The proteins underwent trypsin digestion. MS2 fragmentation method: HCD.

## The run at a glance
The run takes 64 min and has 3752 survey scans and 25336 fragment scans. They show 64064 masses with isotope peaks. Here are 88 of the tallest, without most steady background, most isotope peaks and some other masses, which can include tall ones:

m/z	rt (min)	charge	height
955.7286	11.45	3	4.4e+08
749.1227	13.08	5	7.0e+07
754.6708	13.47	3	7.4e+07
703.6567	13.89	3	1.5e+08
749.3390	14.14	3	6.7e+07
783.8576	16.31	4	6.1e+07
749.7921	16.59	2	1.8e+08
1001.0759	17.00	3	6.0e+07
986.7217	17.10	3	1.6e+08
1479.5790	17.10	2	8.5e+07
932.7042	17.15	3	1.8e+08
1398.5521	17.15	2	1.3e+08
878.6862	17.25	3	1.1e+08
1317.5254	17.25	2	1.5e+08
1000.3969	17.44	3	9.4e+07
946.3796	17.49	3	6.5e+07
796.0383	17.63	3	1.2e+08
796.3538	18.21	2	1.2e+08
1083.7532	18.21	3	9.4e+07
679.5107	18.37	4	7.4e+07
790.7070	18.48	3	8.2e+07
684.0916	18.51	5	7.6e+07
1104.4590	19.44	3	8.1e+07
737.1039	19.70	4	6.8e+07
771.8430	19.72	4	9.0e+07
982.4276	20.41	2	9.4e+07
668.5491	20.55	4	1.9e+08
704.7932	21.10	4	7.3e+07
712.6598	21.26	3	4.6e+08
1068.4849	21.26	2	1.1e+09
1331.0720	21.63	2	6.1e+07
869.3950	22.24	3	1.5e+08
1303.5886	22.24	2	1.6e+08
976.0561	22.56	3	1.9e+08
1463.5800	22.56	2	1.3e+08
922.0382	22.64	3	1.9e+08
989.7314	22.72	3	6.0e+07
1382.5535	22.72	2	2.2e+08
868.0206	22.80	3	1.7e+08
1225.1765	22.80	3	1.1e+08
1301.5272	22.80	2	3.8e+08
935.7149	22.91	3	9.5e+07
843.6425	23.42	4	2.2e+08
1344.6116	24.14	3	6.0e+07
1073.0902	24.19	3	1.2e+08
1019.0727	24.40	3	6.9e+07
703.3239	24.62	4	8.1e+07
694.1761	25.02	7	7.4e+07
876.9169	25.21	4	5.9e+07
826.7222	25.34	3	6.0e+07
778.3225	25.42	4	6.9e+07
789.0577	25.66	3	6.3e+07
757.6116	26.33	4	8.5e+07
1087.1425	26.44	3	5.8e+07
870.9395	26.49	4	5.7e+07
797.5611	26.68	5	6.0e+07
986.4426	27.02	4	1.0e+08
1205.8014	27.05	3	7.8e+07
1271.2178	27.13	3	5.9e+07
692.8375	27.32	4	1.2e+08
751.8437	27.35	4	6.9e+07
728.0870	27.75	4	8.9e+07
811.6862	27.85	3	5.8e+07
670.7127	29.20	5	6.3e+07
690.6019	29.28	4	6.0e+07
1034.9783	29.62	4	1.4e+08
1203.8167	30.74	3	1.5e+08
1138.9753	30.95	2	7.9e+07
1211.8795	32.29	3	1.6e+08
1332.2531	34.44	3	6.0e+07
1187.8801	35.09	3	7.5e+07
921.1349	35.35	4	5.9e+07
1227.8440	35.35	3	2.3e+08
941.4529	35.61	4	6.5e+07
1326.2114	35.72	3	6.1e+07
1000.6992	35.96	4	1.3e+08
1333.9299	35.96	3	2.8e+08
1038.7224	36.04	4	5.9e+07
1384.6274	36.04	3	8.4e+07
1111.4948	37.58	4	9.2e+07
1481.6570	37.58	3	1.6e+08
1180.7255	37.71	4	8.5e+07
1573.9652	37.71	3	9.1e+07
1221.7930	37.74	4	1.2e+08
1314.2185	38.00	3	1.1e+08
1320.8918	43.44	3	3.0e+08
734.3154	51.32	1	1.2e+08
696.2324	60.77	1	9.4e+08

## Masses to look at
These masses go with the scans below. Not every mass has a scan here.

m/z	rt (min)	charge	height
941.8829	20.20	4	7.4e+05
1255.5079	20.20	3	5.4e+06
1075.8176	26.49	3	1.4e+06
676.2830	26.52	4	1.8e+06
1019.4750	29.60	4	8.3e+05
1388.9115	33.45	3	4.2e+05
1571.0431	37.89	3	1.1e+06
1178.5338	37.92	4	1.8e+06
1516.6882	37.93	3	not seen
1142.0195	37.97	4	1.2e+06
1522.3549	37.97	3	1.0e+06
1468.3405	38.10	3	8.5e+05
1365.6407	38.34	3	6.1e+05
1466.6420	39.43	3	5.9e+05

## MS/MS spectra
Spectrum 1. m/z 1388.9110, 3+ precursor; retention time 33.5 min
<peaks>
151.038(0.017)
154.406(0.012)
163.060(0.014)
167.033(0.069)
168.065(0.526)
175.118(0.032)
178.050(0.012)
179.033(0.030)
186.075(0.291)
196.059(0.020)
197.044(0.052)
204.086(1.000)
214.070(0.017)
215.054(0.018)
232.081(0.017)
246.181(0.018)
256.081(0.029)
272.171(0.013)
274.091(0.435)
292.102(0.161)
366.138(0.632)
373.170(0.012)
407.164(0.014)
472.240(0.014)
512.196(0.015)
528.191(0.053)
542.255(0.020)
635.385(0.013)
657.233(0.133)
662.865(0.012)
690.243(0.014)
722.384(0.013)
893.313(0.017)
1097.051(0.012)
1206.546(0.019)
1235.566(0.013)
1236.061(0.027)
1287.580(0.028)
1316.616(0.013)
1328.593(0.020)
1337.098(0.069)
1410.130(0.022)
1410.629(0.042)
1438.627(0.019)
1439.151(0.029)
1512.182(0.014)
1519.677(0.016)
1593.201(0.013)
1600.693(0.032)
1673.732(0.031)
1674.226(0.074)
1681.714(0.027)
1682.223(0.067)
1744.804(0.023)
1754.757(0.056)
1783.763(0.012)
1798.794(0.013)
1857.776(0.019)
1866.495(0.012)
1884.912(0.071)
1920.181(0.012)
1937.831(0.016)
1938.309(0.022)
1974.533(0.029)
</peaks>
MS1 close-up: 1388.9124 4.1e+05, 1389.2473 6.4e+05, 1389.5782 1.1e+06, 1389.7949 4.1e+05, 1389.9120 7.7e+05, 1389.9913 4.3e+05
Leading candidate: DGSIVIHNLDYSDN(+1694.60)GTFTC(+57.02)DVK
Estimated confidence: probable, 90%
Alternatives: n/a
Ion assignments:
<peaks>
151.038(0.017) [?]
154.406(0.012) [?]
163.060(0.014) [?]
167.033(0.069) [?]
168.065(0.526) [oxonium HexNAc-2H2O]
175.118(0.032) [?]
178.050(0.012) [?]
179.033(0.030) [?]
186.075(0.291) [oxonium HexNAc-H2O]
196.059(0.020) [?]
197.044(0.052) [?]
204.086(1.000) [oxonium HexNAc]
214.070(0.017) [?]
215.054(0.018) [?]
232.081(0.017) [?]
246.181(0.018) [y2]
256.081(0.029) [?]
272.171(0.013) [?]
274.091(0.435) [oxonium NeuAc-H2O]
292.102(0.161) [oxonium NeuAc]
366.138(0.632) [oxonium HexHexNAc]
373.170(0.012) [b4]
407.164(0.014) [?]
472.240(0.014) [b5]
512.196(0.015) [oxonium HexHexNAcFuc]
528.191(0.053) [oxonium Hex2HexNAc]
542.255(0.020) [?]
635.385(0.013) [?]
657.233(0.133) [oxonium HexHexNAcNeuAc]
662.865(0.012) [?]
690.243(0.014) [?]
722.384(0.013) [b7]
893.313(0.017) [?]
1097.051(0.012) [?]
1206.546(0.019) [?]
1235.566(0.013) [Y0 2+]
1236.061(0.027) [Y0 2+ isotope]
1287.580(0.028) [?]
1316.616(0.013) [?]
1328.593(0.020) [?]
1337.098(0.069) [Y1 2+]
1410.130(0.022) [Y1+Fuc 2+]
1410.629(0.042) [Y1+Fuc 2+ isotope]
1438.627(0.019) [Y2 2+]
1439.151(0.029) [?]
1512.182(0.014) [?]
1519.677(0.016) [Y3 2+]
1593.201(0.013) [?]
1600.693(0.032) [?]
1673.732(0.031) [?]
1674.226(0.074) [?]
1681.714(0.027) [Y5 2+]
1682.223(0.067) [Y5 2+ isotope]
1744.804(0.023) [?]
1754.757(0.056) [?]
1783.763(0.012) [?]
1798.794(0.013) [?]
1857.776(0.019) [?]
1866.495(0.012) [?]
1884.912(0.071) [?]
1920.181(0.012) [?]
1937.831(0.016) [?]
1938.309(0.022) [?]
1974.533(0.029) [?]
</peaks>

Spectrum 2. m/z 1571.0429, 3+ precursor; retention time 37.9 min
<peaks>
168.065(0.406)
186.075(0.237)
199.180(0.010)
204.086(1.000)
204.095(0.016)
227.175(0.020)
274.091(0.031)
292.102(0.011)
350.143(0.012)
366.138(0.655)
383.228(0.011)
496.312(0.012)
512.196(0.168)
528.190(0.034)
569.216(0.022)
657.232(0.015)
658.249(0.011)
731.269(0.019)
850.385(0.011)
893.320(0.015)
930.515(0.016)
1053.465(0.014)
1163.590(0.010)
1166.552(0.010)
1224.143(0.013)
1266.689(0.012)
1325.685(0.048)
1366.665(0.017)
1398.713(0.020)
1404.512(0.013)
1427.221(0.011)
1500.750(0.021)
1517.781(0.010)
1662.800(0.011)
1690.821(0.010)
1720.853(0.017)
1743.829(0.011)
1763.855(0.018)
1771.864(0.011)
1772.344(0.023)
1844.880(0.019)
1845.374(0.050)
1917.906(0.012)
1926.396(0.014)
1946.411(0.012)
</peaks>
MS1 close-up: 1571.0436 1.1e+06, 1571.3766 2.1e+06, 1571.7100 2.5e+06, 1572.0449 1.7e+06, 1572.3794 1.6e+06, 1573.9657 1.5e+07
Leading candidate: no confident match

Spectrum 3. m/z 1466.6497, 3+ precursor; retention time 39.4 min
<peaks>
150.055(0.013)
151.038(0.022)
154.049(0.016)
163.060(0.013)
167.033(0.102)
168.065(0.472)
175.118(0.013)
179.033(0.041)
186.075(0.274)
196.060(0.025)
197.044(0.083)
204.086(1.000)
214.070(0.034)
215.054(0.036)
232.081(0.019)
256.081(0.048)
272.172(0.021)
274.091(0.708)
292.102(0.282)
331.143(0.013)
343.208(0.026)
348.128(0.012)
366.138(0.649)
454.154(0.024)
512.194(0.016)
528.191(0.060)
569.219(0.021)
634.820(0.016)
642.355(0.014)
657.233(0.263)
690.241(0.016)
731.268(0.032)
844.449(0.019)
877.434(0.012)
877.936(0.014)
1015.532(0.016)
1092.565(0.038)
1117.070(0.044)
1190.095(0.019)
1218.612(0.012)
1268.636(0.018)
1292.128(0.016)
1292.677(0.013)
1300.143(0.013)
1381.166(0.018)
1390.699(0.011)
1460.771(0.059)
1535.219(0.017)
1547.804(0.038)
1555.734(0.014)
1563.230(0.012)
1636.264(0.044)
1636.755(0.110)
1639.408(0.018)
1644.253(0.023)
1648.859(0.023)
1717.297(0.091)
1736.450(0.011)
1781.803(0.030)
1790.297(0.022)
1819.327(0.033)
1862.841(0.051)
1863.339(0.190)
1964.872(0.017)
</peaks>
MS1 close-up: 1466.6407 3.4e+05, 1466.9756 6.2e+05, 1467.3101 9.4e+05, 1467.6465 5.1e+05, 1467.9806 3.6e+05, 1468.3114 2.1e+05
Leading candidate: GPNLTSPASITFTTGLEAPR with an N-glycan of about 2368 Da, composition not settled
Estimated confidence: probable, 90%
Alternatives: n/a
Ion assignments:
<peaks>
150.055(0.013) [?]
151.038(0.022) [?]
154.049(0.016) [?]
163.060(0.013) [?]
167.033(0.102) [?]
168.065(0.472) [oxonium HexNAc-2H2O]
175.118(0.013) [y1]
179.033(0.041) [?]
186.075(0.274) [oxonium HexNAc-H2O]
196.060(0.025) [?]
197.044(0.083) [?]
204.086(1.000) [oxonium HexNAc]
214.070(0.034) [?]
215.054(0.036) [?]
232.081(0.019) [?]
256.081(0.048) [?]
272.172(0.021) [y2]
274.091(0.708) [oxonium NeuAc-H2O]
292.102(0.282) [oxonium NeuAc]
331.143(0.013) [?]
343.208(0.026) [y3]
348.128(0.012) [?]
366.138(0.649) [oxonium HexHexNAc]
454.154(0.024) [?]
512.194(0.016) [oxonium HexHexNAcFuc]
528.191(0.060) [oxonium Hex2HexNAc]
569.219(0.021) [?]
634.820(0.016) [?]
642.355(0.014) [y6]
657.233(0.263) [oxonium HexHexNAcNeuAc]
690.241(0.016) [?]
731.268(0.032) [?]
844.449(0.019) [y8]
877.434(0.012) [?]
877.936(0.014) [?]
1015.532(0.016) [Y0 2+]
1092.565(0.038) [y10]
1117.070(0.044) [Y1 2+]
1190.095(0.019) [Y1+Fuc 2+]
1218.612(0.012) [Y2 2+]
1268.636(0.018) [?]
1292.128(0.016) [?]
1292.677(0.013) [y12]
1300.143(0.013) [?]
1381.166(0.018) [?]
1390.699(0.011) [?]
1460.771(0.059) [y14]
1535.219(0.017) [?]
1547.804(0.038) [y15]
1555.734(0.014) [?]
1563.230(0.012) [?]
1636.264(0.044) [?]
1636.755(0.110) [?]
1639.408(0.018) [?]
1644.253(0.023) [?]
1648.859(0.023) [y16]
1717.297(0.091) [?]
1736.450(0.011) [?]
1781.803(0.030) [?]
1790.297(0.022) [?]
1819.327(0.033) [?]
1862.841(0.051) [?]
1863.339(0.190) [?]
1964.872(0.017) [?]
</peaks>

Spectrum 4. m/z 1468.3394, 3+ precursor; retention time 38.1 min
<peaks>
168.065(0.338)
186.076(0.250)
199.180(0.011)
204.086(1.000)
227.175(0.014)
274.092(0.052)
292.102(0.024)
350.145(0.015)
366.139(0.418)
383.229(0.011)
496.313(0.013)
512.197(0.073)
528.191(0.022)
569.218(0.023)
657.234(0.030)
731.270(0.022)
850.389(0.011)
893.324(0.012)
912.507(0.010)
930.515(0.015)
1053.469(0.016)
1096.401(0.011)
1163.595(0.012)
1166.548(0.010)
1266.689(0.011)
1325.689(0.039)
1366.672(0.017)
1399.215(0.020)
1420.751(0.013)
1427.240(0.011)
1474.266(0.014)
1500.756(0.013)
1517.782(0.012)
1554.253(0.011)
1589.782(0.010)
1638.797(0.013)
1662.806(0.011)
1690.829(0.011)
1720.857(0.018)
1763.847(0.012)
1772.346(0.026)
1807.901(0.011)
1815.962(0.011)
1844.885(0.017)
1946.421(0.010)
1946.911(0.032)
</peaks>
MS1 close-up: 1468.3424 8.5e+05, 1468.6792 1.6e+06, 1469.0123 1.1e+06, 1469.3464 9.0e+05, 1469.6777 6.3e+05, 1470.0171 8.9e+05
Leading candidate: LLISSLSESPASVSILSQADNTSK with an N-glycan of about 1956 Da, composition not settled
Estimated confidence: probable, 90%
Alternatives: n/a
Ion assignments:
<peaks>
168.065(0.338) [oxonium HexNAc-2H2O]
186.076(0.250) [oxonium HexNAc-H2O]
199.180(0.011) [a2]
204.086(1.000) [oxonium HexNAc]
227.175(0.014) [b2]
274.092(0.052) [?]
292.102(0.024) [?]
350.145(0.015) [?]
366.139(0.418) [oxonium HexHexNAc]
383.229(0.011) [?]
496.313(0.013) [b5-H2O]
512.197(0.073) [oxonium HexHexNAcFuc]
528.191(0.022) [oxonium Hex2HexNAc]
569.218(0.023) [?]
657.234(0.030) [?]
731.270(0.022) [?]
850.389(0.011) [y8]
893.324(0.012) [?]
912.507(0.010) [b9-H2O]
930.515(0.015) [b9]
1053.469(0.016) [?]
1096.401(0.011) [?]
1163.595(0.012) [y11]
1166.548(0.010) [?]
1266.689(0.011) [b13-H2O]
1325.689(0.039) [Y1 2+]
1366.672(0.017) [?]
1399.215(0.020) [?]
1420.751(0.013) [?]
1427.240(0.011) [Y2 2+]
1474.266(0.014) [?]
1500.756(0.013) [y15-NH3]
1517.782(0.012) [y15]
1554.253(0.011) [?]
1589.782(0.010) [?]
1638.797(0.013) [?]
1662.806(0.011) [?]
1690.829(0.011) [?]
1720.857(0.018) [?]
1763.847(0.012) [?]
1772.346(0.026) [?]
1807.901(0.011) [?]
1815.962(0.011) [?]
1844.885(0.017) [?]
1946.421(0.010) [?]
1946.911(0.032) [?]
</peaks>

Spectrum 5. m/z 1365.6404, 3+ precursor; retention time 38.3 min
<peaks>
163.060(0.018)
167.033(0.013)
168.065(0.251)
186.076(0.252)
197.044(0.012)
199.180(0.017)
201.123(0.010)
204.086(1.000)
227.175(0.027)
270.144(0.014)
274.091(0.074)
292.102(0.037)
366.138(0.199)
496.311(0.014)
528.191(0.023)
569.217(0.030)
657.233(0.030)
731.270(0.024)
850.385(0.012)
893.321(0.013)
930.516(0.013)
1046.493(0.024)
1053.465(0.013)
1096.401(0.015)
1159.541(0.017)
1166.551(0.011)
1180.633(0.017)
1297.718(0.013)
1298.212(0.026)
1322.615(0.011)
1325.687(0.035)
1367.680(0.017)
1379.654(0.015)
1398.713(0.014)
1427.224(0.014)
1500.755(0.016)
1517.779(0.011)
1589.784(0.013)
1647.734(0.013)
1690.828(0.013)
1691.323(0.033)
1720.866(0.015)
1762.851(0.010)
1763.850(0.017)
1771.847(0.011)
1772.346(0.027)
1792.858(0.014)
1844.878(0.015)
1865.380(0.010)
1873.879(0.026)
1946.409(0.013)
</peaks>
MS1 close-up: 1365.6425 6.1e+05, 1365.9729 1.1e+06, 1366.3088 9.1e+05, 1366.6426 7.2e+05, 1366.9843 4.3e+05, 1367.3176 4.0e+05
Leading candidate: no reliable match

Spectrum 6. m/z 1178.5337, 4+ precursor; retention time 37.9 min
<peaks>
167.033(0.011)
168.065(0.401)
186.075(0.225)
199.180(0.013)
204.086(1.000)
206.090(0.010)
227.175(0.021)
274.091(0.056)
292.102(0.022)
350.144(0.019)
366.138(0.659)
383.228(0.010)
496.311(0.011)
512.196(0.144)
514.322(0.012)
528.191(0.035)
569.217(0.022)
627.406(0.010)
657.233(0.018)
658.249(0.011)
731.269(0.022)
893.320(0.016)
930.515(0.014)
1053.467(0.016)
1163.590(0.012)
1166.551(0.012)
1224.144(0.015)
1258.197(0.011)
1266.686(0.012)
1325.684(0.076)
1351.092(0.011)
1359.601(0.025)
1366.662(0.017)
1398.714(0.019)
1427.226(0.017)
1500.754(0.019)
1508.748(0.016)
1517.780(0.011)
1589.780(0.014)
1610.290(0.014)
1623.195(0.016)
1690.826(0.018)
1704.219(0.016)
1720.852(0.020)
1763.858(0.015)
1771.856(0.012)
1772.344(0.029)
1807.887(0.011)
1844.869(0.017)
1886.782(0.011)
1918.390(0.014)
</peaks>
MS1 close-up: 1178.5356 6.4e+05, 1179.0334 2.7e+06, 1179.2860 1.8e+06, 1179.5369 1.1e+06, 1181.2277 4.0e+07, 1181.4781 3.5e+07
Leading candidate: LLISSLSESPASVSILSQADN(+2262.81)TSK via the M+1 peak
Estimated confidence: probable, 90%
Alternatives: n/a
Ion assignments:
<peaks>
167.033(0.011) [?]
168.065(0.401) [oxonium HexNAc-2H2O]
186.075(0.225) [oxonium HexNAc-H2O]
199.180(0.013) [a2]
204.086(1.000) [oxonium HexNAc]
206.090(0.010) [?]
227.175(0.021) [b2]
274.091(0.056) [oxonium NeuAc-H2O]
292.102(0.022) [oxonium NeuAc]
350.144(0.019) [?]
366.138(0.659) [oxonium HexHexNAc]
383.228(0.010) [?]
496.311(0.011) [b5-H2O]
512.196(0.144) [oxonium HexHexNAcFuc]
514.322(0.012) [b5]
528.191(0.035) [oxonium Hex2HexNAc]
569.217(0.022) [?]
627.406(0.010) [b6]
657.233(0.018) [oxonium HexHexNAcNeuAc]
658.249(0.011) [?]
731.269(0.022) [?]
893.320(0.016) [?]
930.515(0.014) [b9]
1053.467(0.016) [?]
1163.590(0.012) [y11]
1166.551(0.012) [?]
1224.144(0.015) [Y0 2+]
1258.197(0.011) [?]
1266.686(0.012) [b13-H2O]
1325.684(0.076) [Y1 2+]
1351.092(0.011) [?]
1359.601(0.025) [?]
1366.662(0.017) [?]
1398.714(0.019) [Y1+Fuc 2+]
1427.226(0.017) [Y2 2+]
1500.754(0.019) [y15-NH3]
1508.748(0.016) [?]
1517.780(0.011) [y15]
1589.780(0.014) [?]
1610.290(0.014) [?]
1623.195(0.016) [?]
1690.826(0.018) [?]
1704.219(0.016) [?]
1720.852(0.020) [?]
1763.858(0.015) [?]
1771.856(0.012) [?]
1772.344(0.029) [?]
1807.887(0.011) [?]
1844.869(0.017) [?]
1886.782(0.011) [?]
1918.390(0.014) [?]
</peaks>

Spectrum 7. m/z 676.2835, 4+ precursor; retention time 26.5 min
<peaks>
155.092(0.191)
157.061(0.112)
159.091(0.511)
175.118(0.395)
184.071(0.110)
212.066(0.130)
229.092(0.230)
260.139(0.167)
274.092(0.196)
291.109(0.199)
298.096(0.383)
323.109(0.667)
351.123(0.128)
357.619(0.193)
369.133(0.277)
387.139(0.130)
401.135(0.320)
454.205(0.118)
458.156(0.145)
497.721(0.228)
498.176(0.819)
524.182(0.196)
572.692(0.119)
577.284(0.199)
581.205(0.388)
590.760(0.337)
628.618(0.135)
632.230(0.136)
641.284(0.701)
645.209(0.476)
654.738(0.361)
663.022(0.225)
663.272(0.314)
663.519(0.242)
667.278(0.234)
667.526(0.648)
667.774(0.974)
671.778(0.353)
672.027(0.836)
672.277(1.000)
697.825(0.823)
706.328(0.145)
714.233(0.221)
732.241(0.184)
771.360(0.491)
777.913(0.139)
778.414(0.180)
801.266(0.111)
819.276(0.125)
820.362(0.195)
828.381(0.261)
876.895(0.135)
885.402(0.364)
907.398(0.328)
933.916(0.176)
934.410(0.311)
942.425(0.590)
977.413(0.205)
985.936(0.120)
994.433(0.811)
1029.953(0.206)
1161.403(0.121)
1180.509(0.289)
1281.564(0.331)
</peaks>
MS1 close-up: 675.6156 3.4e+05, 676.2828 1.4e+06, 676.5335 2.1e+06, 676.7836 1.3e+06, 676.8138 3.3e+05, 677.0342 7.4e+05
Leading candidate: HC(+57.02)AEM(+15.99)SSNNNFLTWSSNEC(+57.02)NKR
Estimated confidence: confident, 99%
Alternatives: n/a
Ion assignments:
<peaks>
155.092(0.191) [?]
157.061(0.112) [?]
159.091(0.511) [Imm-W]
175.118(0.395) [y1]
184.071(0.110) [?]
212.066(0.130) [?]
229.092(0.230) [int NN]
260.139(0.167) [?]
274.092(0.196) [?]
291.109(0.199) [?]
298.096(0.383) [b2]
323.109(0.667) [b5 2+]
351.123(0.128) [b3-H2O]
357.619(0.193) [b6-H2O 2+]
369.133(0.277) [b3]
387.139(0.130) [?]
401.135(0.320) [b7-H2O 2+]
454.205(0.118) [y7 2+]
458.156(0.145) [b8-H2O 2+]
497.721(0.228) [y8 2+]
498.176(0.819) [b4]
524.182(0.196) [b9 2+]
572.692(0.119) [b10-NH3 2+]
577.284(0.199) [y4]
581.205(0.388) [b10 2+]
590.760(0.337) [y9 2+]
628.618(0.135) [y15 3+]
632.230(0.136) [?]
641.284(0.701) [y10 2+]
645.209(0.476) [b5]
654.738(0.361) [b11 2+]
663.022(0.225) [?]
663.272(0.314) [?]
663.519(0.242) [?]
667.278(0.234) [?]
667.526(0.648) [?]
667.774(0.974) [?]
671.778(0.353) [precursor-H2O 4+]
672.027(0.836) [precursor-NH3 4+]
672.277(1.000) [precursor-NH3 4+ isotope]
697.825(0.823) [y11 2+]
706.328(0.145) [y5]
714.233(0.221) [b6-H2O]
732.241(0.184) [b6]
771.360(0.491) [y12 2+]
777.913(0.139) [?]
778.414(0.180) [?]
801.266(0.111) [b7-H2O]
819.276(0.125) [b7]
820.362(0.195) [?]
828.381(0.261) [y13 2+]
876.895(0.135) [y14-NH3 2+]
885.402(0.364) [y14 2+]
907.398(0.328) [y7]
933.916(0.176) [y15-NH3 2+]
934.410(0.311) [y15-NH3 2+ isotope]
942.425(0.590) [y15 2+]
977.413(0.205) [y8-NH3]
985.936(0.120) [y16 2+]
994.433(0.811) [y8]
1029.953(0.206) [?]
1161.403(0.121) [b10]
1180.509(0.289) [y9]
1281.564(0.331) [y10]
</peaks>

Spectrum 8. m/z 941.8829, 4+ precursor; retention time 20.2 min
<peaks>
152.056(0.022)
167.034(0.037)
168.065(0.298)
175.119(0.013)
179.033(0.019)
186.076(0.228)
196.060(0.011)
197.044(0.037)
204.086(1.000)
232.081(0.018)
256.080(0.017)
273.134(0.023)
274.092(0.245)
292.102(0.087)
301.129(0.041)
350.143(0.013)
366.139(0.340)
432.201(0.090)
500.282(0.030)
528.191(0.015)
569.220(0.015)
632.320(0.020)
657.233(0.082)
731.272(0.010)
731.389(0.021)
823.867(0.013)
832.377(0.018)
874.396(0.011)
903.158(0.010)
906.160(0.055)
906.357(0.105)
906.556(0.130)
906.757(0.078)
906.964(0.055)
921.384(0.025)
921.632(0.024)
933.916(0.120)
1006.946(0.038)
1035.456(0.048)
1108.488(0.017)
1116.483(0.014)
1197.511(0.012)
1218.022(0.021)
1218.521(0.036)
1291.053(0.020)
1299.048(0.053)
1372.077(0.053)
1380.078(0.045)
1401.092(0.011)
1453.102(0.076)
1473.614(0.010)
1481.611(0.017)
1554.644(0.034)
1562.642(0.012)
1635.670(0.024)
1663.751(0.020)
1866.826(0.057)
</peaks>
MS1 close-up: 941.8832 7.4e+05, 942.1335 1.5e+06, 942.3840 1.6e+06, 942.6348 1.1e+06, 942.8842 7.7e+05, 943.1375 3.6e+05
Leading candidate: HYTN(+2100.76)SSQDVTVPC(+57.02)R
Estimated confidence: probable, 90%
Alternatives: n/a
Ion assignments:
<peaks>
152.056(0.022) [?]
167.034(0.037) [?]
168.065(0.298) [oxonium HexNAc-2H2O]
175.119(0.013) [y1]
179.033(0.019) [?]
186.076(0.228) [oxonium HexNAc-H2O]
196.060(0.011) [?]
197.044(0.037) [?]
204.086(1.000) [oxonium HexNAc]
232.081(0.018) [?]
256.080(0.017) [?]
273.134(0.023) [a2]
274.092(0.245) [oxonium NeuAc-H2O]
292.102(0.087) [oxonium NeuAc]
301.129(0.041) [b2]
350.143(0.013) [?]
366.139(0.340) [oxonium HexHexNAc]
432.201(0.090) [y3]
500.282(0.030) [?]
528.191(0.015) [oxonium Hex2HexNAc]
569.220(0.015) [?]
632.320(0.020) [y5]
657.233(0.082) [oxonium HexHexNAcNeuAc]
731.272(0.010) [?]
731.389(0.021) [y6]
823.867(0.013) [?]
832.377(0.018) [Y0 2+]
874.396(0.011) [?]
903.158(0.010) [?]
906.160(0.055) [?]
906.357(0.105) [?]
906.556(0.130) [?]
906.757(0.078) [?]
906.964(0.055) [?]
921.384(0.025) [?]
921.632(0.024) [?]
933.916(0.120) [Y1 2+]
1006.946(0.038) [Y1+Fuc 2+]
1035.456(0.048) [Y2 2+]
1108.488(0.017) [Y2+Fuc 2+]
1116.483(0.014) [Y3 2+]
1197.511(0.012) [Y4 2+]
1218.022(0.021) [?]
1218.521(0.036) [?]
1291.053(0.020) [?]
1299.048(0.053) [?]
1372.077(0.053) [?]
1380.078(0.045) [?]
1401.092(0.011) [?]
1453.102(0.076) [?]
1473.614(0.010) [?]
1481.611(0.017) [?]
1554.644(0.034) [?]
1562.642(0.012) [?]
1635.670(0.024) [?]
1663.751(0.020) [Y0]
1866.826(0.057) [Y1]
</peaks>

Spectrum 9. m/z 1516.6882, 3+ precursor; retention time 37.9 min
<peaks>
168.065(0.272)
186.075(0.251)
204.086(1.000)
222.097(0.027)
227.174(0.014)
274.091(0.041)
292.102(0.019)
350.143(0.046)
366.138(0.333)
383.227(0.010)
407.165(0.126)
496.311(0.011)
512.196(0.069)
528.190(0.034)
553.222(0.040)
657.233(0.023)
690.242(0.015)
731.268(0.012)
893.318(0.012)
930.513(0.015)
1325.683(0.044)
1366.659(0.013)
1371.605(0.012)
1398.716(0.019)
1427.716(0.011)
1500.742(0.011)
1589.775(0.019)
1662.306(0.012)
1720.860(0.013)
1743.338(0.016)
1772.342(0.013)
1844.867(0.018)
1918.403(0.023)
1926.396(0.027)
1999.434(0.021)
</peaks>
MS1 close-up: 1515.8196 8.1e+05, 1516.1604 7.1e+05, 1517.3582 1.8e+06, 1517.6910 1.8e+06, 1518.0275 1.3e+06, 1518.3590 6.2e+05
Leading candidate: unknown

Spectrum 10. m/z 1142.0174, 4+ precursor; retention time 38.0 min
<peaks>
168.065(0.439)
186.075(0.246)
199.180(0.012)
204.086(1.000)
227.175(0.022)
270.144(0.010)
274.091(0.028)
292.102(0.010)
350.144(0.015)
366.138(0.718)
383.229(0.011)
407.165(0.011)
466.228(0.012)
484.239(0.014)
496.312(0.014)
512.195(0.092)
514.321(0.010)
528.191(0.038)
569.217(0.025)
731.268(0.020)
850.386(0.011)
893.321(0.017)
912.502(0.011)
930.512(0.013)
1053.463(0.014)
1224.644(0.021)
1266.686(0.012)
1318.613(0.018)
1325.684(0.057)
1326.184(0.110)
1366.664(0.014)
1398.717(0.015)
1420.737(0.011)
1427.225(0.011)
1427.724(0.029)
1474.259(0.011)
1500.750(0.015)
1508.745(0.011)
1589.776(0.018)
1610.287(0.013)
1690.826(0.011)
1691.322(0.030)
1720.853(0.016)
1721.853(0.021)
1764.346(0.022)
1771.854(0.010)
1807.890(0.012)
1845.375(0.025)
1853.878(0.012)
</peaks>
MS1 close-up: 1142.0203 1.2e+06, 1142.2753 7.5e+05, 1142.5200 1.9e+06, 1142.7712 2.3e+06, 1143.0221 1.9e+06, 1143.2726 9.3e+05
Leading candidate: LLISSLSESPASVSILSQADNTSK, glycosylated (about 2118 Da of glycan, composition uncertain)
Estimated confidence: probable, 90%
Alternatives: n/a
Ion assignments:
<peaks>
168.065(0.439) [oxonium HexNAc-2H2O]
186.075(0.246) [oxonium HexNAc-H2O]
199.180(0.012) [a2]
204.086(1.000) [oxonium HexNAc]
227.175(0.022) [b2]
270.144(0.010) [?]
274.091(0.028) [?]
292.102(0.010) [?]
350.144(0.015) [?]
366.138(0.718) [oxonium HexHexNAc]
383.229(0.011) [?]
407.165(0.011) [?]
466.228(0.012) [?]
484.239(0.014) [?]
496.312(0.014) [b5-H2O]
512.195(0.092) [oxonium HexHexNAcFuc]
514.321(0.010) [b5]
528.191(0.038) [oxonium Hex2HexNAc]
569.217(0.025) [?]
731.268(0.020) [?]
850.386(0.011) [y8]
893.321(0.017) [?]
912.502(0.011) [b9-H2O]
930.512(0.013) [b9]
1053.463(0.014) [?]
1224.644(0.021) [?]
1266.686(0.012) [b13-H2O]
1318.613(0.018) [?]
1325.684(0.057) [Y1 2+]
1326.184(0.110) [Y1 2+ isotope]
1366.664(0.014) [?]
1398.717(0.015) [Y1+Fuc 2+]
1420.737(0.011) [?]
1427.225(0.011) [Y2 2+]
1427.724(0.029) [Y2 2+ isotope]
1474.259(0.011) [?]
1500.750(0.015) [y15-NH3]
1508.745(0.011) [?]
1589.776(0.018) [?]
1610.287(0.013) [?]
1690.826(0.011) [?]
1691.322(0.030) [?]
1720.853(0.016) [?]
1721.853(0.021) [?]
1764.346(0.022) [?]
1771.854(0.010) [?]
1807.890(0.012) [?]
1845.375(0.025) [?]
1853.878(0.012) [?]
</peaks>

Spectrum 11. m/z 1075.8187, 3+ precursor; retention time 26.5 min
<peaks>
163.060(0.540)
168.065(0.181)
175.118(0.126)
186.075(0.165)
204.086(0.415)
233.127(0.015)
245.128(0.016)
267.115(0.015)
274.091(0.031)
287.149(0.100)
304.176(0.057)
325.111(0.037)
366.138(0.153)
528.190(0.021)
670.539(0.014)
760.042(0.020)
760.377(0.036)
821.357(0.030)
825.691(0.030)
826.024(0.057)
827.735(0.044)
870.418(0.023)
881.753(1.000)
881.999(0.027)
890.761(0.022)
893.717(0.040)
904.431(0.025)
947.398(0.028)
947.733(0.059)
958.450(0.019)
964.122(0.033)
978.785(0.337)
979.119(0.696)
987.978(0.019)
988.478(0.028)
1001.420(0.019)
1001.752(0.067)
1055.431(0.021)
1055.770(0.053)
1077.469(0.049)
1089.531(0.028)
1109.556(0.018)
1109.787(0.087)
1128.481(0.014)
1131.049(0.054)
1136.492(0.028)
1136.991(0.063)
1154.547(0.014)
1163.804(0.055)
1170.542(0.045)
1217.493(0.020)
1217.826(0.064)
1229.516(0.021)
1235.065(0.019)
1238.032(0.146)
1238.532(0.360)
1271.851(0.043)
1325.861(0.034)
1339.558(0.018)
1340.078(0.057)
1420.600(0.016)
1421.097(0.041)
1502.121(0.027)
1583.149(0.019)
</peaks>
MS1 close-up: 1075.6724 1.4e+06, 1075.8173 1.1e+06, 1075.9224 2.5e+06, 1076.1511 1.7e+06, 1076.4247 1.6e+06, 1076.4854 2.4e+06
Leading candidate: unassigned

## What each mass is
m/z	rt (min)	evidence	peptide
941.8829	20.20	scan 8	HYTN(+2100.76)SSQDVTVPC(+57.02)R
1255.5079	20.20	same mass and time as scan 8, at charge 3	HYTN(+2100.76)SSQDVTVPC(+57.02)R
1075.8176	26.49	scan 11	no label
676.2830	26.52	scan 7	HC(+57.02)AEM(+15.99)SSNNNFLTWSSNEC(+57.02)NKR
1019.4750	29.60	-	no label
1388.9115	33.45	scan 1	DGSIVIHNLDYSDN(+1694.60)GTFTC(+57.02)DVK
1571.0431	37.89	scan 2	no label
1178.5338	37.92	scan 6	LLISSLSESPASVSILSQADN(+2262.81)TSK via the M+1 peak
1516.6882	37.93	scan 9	no label
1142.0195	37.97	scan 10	LLISSLSESPASVSILSQADNTSK plus an N-glycan near 2118 Da; its composition is open
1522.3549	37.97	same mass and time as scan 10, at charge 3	LLISSLSESPASVSILSQADNTSK, glycosylated (about 2118 Da of glycan, composition uncertain)
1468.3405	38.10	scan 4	LLISSLSESPASVSILSQADNTSK carrying about 1956 Da of N-glycan of unsettled composition
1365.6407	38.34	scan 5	no label
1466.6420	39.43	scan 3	GPNLTSPASITFTTGLEAPR carrying about 2368 Da of N-glycan of unsettled composition